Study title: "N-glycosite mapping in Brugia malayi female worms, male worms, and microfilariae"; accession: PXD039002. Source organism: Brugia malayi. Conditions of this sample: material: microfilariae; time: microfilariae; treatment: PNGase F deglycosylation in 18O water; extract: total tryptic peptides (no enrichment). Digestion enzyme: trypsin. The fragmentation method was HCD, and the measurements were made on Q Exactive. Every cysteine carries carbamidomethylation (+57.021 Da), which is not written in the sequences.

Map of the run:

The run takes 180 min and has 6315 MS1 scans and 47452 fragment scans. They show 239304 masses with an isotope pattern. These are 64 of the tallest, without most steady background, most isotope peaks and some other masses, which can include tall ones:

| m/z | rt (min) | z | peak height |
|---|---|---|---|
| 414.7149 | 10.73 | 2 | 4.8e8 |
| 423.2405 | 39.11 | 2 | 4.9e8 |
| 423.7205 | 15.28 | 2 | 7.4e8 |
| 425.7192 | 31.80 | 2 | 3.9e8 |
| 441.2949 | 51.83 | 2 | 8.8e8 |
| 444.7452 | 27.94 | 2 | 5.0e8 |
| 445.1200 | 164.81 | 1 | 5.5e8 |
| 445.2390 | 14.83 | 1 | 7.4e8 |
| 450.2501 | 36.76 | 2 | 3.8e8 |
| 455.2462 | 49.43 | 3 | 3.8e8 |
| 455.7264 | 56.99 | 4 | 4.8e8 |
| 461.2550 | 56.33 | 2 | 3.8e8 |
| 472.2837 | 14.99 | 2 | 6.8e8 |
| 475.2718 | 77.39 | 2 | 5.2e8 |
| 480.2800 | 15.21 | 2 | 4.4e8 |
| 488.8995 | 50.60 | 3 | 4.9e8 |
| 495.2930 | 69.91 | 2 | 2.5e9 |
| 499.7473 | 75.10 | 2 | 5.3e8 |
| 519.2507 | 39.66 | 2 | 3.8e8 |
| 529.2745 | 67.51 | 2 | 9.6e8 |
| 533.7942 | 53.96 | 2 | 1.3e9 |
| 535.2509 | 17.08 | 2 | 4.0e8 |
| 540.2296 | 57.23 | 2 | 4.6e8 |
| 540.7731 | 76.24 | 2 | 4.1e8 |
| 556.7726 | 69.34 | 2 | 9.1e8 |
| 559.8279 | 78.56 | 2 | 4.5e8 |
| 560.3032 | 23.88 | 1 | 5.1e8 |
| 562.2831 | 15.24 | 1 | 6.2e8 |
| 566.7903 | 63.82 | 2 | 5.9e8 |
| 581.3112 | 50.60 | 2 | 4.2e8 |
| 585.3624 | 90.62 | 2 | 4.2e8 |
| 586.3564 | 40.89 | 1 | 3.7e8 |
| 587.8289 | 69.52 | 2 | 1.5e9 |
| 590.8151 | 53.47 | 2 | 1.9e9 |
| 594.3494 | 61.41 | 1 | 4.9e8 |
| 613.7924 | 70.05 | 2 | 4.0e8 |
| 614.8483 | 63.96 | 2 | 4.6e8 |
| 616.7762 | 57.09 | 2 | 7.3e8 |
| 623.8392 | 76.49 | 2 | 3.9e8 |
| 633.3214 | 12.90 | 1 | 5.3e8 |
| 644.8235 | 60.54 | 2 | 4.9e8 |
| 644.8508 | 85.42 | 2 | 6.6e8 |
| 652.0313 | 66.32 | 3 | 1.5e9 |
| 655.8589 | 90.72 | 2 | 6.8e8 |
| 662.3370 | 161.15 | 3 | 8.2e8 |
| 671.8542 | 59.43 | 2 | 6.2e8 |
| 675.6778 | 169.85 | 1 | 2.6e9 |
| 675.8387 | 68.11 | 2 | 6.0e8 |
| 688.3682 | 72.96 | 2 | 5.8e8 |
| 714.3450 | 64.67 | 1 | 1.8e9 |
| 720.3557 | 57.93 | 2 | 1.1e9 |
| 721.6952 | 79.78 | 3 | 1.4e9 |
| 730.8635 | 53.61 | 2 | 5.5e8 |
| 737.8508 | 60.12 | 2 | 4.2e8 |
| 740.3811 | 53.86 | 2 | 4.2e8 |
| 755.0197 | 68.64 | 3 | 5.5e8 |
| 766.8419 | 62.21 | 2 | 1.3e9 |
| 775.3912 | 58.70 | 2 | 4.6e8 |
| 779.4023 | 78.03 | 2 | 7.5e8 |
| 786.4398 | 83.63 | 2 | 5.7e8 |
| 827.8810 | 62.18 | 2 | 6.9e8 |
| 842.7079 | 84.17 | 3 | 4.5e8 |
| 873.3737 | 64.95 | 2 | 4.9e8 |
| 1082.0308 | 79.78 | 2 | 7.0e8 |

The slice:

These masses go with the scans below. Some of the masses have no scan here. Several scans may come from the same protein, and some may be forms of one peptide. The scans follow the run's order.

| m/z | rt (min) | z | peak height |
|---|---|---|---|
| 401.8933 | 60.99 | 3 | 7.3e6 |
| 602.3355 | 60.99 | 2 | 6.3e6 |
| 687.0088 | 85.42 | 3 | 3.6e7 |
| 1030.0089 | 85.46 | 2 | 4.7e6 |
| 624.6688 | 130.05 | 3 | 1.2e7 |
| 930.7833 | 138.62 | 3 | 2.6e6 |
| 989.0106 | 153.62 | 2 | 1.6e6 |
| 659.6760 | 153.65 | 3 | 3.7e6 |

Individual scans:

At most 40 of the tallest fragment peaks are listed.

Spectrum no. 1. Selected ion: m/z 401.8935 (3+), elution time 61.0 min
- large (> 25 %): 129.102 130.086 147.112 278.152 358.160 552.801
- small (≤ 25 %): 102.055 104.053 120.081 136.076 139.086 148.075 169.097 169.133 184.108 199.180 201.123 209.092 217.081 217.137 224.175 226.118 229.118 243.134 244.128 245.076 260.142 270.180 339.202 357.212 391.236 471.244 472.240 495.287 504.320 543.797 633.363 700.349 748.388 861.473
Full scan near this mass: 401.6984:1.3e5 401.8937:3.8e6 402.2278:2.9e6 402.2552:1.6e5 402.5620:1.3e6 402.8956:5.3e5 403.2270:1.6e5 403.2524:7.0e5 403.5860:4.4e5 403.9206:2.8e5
Candidates, best first:
#1 VDKLDELIMK (99%)
Annotated peaks: E immonium = 102.055, M immonium = 104.053, y1-H2O+ = 129.102, y1-NH3+ = 130.086, y1+ = 147.112, y2-H2O+ = 260.142, y2+ = 278.152, int(DKL) = 357.212, int(LDE) = 358.160, y3+ = 391.236, int(LDEL) = 471.244, int(DKLD) = 472.240, y8++ = 495.287, y4+ = 504.320, y9-H2O++ = 543.797, y9++ = 552.801, y5+ = 633.363, b6+ = 700.349, y6+ = 748.388, y7+ = 861.473

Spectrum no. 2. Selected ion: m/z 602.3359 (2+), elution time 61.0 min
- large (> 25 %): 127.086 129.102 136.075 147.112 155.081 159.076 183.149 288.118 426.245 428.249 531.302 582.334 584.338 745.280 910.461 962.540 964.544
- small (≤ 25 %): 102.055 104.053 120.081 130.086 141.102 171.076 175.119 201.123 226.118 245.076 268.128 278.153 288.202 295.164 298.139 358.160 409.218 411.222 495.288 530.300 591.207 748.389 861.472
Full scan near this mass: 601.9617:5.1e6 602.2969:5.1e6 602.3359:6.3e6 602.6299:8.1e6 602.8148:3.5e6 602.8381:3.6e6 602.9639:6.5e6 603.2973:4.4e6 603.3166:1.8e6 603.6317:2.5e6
Same neutral mass as scan 1, in a different charge state and at about the same time. Shared peaks include scan 1's y1+, y2+, y6+, y7+ and y8++.
Candidates, best first:
#1 VDKLDELIMK (90%)
Annotated peaks: E immonium = 102.055, M immonium = 104.053, y1-H2O+ = 129.102, y1-NH3+ = 130.086, y1+ = 147.112, y2+ = 278.153, y8++ = 495.288, y6+ = 748.389, y7+ = 861.472

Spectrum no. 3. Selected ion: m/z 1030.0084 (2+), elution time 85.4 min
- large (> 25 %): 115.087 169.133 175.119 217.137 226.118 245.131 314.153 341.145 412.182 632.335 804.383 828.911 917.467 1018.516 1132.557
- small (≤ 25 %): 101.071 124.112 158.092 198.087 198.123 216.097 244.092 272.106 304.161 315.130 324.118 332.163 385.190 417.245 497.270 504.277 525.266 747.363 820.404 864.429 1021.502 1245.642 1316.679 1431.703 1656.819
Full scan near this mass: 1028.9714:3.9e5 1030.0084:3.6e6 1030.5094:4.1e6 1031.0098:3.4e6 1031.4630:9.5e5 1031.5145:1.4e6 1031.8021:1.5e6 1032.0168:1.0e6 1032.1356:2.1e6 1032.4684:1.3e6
Candidates, best first:
#1 LMSAPQDALNTLGDQSLER (99%)
Annotated peaks: Q immonium = 101.071, y1-NH3+ = 158.092, y1+ = 175.119, int(NT-H2O) = 198.087, int(PQ-CO) = 198.123, int(NT) = 216.097, a2+ = 217.137, int(PQ) = 226.118, int(QD) = 244.092, b2+ = 245.131, y2+ = 304.161, b3-H2O+ = 314.153, int(QDA) = 315.130, b3+ = 332.163, int(PQD) = 341.145, b4-H2O+ = 385.190, int(APQD) = 412.182, y3+ = 417.245, y4+ = 504.277, int(PQDAL) = 525.266, y5+ = 632.335, y6+ = 747.363, y7+ = 804.383, y15-NH3++ = 820.404, y15++ = 828.911, y16++ = 864.429, y8+ = 917.467, y9+ = 1018.516, p-NH3++ = 1021.502, y10+ = 1132.557, y11+ = 1245.642, y12+ = 1316.679, y13+ = 1431.703, y15+ = 1656.819

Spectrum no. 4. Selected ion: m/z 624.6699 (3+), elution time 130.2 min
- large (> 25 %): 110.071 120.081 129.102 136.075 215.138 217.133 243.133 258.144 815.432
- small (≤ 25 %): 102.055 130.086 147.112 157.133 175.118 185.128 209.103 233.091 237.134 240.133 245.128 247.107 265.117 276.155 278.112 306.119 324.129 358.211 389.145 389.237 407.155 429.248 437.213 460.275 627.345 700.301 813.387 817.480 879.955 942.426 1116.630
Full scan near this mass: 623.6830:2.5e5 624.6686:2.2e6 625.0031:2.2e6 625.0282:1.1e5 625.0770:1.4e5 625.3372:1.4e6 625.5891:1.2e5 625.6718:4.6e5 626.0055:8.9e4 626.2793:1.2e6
Candidates, best first:
#1 IEYNVHADLPFLALEK (99%)
Annotated peaks: E immonium = 102.055, H immonium = 110.071, F immonium = 120.081, y1-H2O+ = 129.102, y1-NH3+ = 130.086, Y immonium = 136.075, y1+ = 147.112, int(LA-CO) = 157.133, int(LA) = 185.128, int(HA) = 209.103, a2+ = 215.138, int(PF-CO) = 217.133, int(VH) = 237.134, b2+ = 243.133, int(PF) = 245.128, y2-H2O+ = 258.144, y2+ = 276.155, int(YN) = 278.112, int(HAD) = 324.129, int(LPF) = 358.211, int(EYN-H2O) = 389.145, y3+ = 389.237, int(EYN) = 407.155, int(PFLA) = 429.248, int(HADL) = 437.213, y4+ = 460.275, y11++ = 627.345, y14++ = 815.432, y7+ = 817.480, y15++ = 879.955, b8+ = 942.426, y10+ = 1116.630

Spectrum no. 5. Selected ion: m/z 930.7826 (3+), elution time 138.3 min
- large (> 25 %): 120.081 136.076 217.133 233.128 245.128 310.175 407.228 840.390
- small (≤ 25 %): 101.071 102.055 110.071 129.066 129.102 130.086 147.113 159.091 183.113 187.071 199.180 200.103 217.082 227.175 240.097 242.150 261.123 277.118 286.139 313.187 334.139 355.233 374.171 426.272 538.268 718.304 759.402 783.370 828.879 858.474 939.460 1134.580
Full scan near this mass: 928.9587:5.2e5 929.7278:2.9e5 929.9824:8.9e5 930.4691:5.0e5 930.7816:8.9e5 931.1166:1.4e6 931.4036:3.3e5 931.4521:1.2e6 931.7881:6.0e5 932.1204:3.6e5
Candidates, best first:
#1 ILQAFGEVFEPFESEQVGSSAMPYK (99%)
Annotated peaks: Q immonium = 101.071, E immonium = 102.055, F immonium = 120.081, y1-H2O+ = 129.102, y1-NH3+ = 130.086, Y immonium = 136.076, y1+ = 147.113, int(GE) = 187.071, a2+ = 199.180, int(QA) = 200.103, int(ES) = 217.082, int(PF-CO) = 217.133, b2+ = 227.175, int(LQ) = 242.150, int(PF) = 245.128, y4-NH3++ = 261.123, int(FE) = 277.118, int(GEV) = 286.139, y2+ = 310.175, int(LQA) = 313.187, int(FGE) = 334.139, b3+ = 355.233, int(FEP) = 374.171, y3+ = 407.228, b4+ = 426.272, y4+ = 538.268, int(PFESEQ) = 718.304, b7+ = 759.402, y7+ = 783.370, y15++ = 828.879, y8+ = 840.390, b8+ = 858.474, y9+ = 939.460, b10+ = 1134.580

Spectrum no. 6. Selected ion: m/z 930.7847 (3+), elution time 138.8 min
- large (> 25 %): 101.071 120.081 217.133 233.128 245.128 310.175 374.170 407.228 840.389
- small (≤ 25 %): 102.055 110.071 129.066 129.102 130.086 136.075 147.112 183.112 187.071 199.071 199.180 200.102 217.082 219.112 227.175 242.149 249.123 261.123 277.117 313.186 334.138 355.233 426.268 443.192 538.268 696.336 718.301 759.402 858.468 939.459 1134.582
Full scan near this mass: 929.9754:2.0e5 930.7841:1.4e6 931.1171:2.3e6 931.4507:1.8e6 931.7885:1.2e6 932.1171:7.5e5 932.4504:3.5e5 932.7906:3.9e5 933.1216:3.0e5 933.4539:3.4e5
The same precursor as scan 5. Recurring here: scan 5's b8+, b10+, y1+, y2+, y3+, y4+, y8+ and y9+.
Candidates, best first:
#1 ILQAFGEVFEPFESEQVGSSAMPYK (99%)
Annotated peaks: Q immonium = 101.071, E immonium = 102.055, F immonium = 120.081, y1-H2O+ = 129.102, y1-NH3+ = 130.086, Y immonium = 136.075, y1+ = 147.112, int(GE) = 187.071, int(ES-H2O) = 199.071, a2+ = 199.180, int(QA) = 200.102, int(ES) = 217.082, int(PF-CO) = 217.133, int(AF) = 219.112, b2+ = 227.175, int(LQ) = 242.149, int(PF) = 245.128, int(FE-CO) = 249.123, y4-NH3++ = 261.123, int(FE) = 277.117, y2+ = 310.175, int(LQA) = 313.186, int(FGE) = 334.138, b3+ = 355.233, int(FEP) = 374.170, y3+ = 407.228, b4+ = 426.268, y4+ = 538.268, y6+ = 696.336, int(PFESEQ) = 718.301, b7+ = 759.402, y8+ = 840.389, b8+ = 858.468, y9+ = 939.459, b10+ = 1134.582

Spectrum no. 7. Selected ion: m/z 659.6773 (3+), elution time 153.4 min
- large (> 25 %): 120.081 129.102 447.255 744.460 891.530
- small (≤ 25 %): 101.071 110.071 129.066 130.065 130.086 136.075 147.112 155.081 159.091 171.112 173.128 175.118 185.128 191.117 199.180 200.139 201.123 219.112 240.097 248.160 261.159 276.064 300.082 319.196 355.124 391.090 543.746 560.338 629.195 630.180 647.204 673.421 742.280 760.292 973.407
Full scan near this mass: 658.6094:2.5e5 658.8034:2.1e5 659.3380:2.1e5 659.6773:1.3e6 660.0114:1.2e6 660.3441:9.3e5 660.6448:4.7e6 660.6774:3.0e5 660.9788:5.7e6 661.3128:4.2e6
Candidates, best first:
#1 QQDCDLVNIFALLGAATK (99%)
Annotated peaks: a1+ = 101.071, F immonium = 120.081, int(GA) = 129.066, y1-H2O+ = 129.102, y1-NH3+ = 130.086, y1+ = 147.112, int(LG) = 171.112, int(AL) = 185.128, int(FA-CO) = 191.117, int(FA) = 219.112, b2-NH3+ = 240.097, y2+ = 248.160, int(IF) = 261.159, int(DC) = 276.064, y3+ = 319.196, b3-NH3+ = 355.124, int(DCD) = 391.090, y5+ = 447.255, y6+ = 560.338, b5-H2O+ = 629.195, b5-NH3+ = 630.180, b5+ = 647.204, y7+ = 673.421, b6-H2O+ = 742.280, y8+ = 744.460, b6+ = 760.292, y9+ = 891.530, b8+ = 973.407

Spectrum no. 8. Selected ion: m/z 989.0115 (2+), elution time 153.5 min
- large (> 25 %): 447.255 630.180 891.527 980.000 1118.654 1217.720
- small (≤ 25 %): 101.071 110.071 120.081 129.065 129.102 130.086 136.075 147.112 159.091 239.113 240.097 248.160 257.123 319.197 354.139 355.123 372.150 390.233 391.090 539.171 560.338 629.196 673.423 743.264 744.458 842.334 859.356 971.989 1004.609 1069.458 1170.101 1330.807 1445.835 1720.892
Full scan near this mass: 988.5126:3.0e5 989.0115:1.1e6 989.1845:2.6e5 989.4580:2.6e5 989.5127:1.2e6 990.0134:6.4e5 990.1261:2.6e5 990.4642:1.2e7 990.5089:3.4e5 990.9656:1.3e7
Same neutral mass as scan 7, in a different charge state and at about the same time. The peaks in common include scan 7's y1+, y2+, y3+, y5+, y6+, y7+, y8+ and y9+.
Candidates, best first:
#1 QQDCDLVNIFALLGAATK (99%)
Annotated peaks: a1+ = 101.071, F immonium = 120.081, int(GA) = 129.065, y1-H2O+ = 129.102, y1-NH3+ = 130.086, y1+ = 147.112, b2-H2O+ = 239.113, b2-NH3+ = 240.097, y2+ = 248.160, b2+ = 257.123, y3+ = 319.197, b3-H2O+ = 354.139, b3-NH3+ = 355.123, b3+ = 372.150, y4+ = 390.233, int(DCD) = 391.090, y5+ = 447.255, y6+ = 560.338, b5-H2O+ = 629.196, b5-NH3+ = 630.180, y7+ = 673.423, b6-NH3+ = 743.264, y8+ = 744.458, b7-NH3+ = 842.334, b7+ = 859.356, y9+ = 891.527, p-H2O++ = 980.000, y10+ = 1004.609, b9-NH3+ = 1069.458, y11+ = 1118.654, y12+ = 1217.720, y13+ = 1330.807, y14+ = 1445.835, y16+ = 1720.892

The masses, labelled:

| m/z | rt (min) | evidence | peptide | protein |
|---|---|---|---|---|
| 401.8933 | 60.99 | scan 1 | VDKLDELIMK | bma-adsl-1 |
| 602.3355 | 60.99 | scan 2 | VDKLDELIMK | bma-adsl-1 |
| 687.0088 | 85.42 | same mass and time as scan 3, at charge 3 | LMSAPQDALNTLGDQSLER | bma-adsl-1 |
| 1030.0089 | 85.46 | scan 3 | LMSAPQDALNTLGDQSLER | bma-adsl-1 |
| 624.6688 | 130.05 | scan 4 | IEYNVHADLPFLALEK | bma-adsl-1 |
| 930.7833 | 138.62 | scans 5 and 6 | ILQAFGEVFEPFESEQVGSSAMPYK | bma-adsl-1 |
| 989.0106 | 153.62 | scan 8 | QQDCDLVNIFALLGAATK | bma-adsl-1 |
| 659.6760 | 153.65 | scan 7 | QQDCDLVNIFALLGAATK | bma-adsl-1 |

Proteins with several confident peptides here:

- Scans 1, 2, 3, 4, 5, 6, 7 and 8: 5 peptides of Adenylosuccinate lyase (bma-adsl-1, A0A0I9N4H5). These scans cover residues 219-228, 246-263, 271-295, 311-329 and 369-384 of its 483 residues.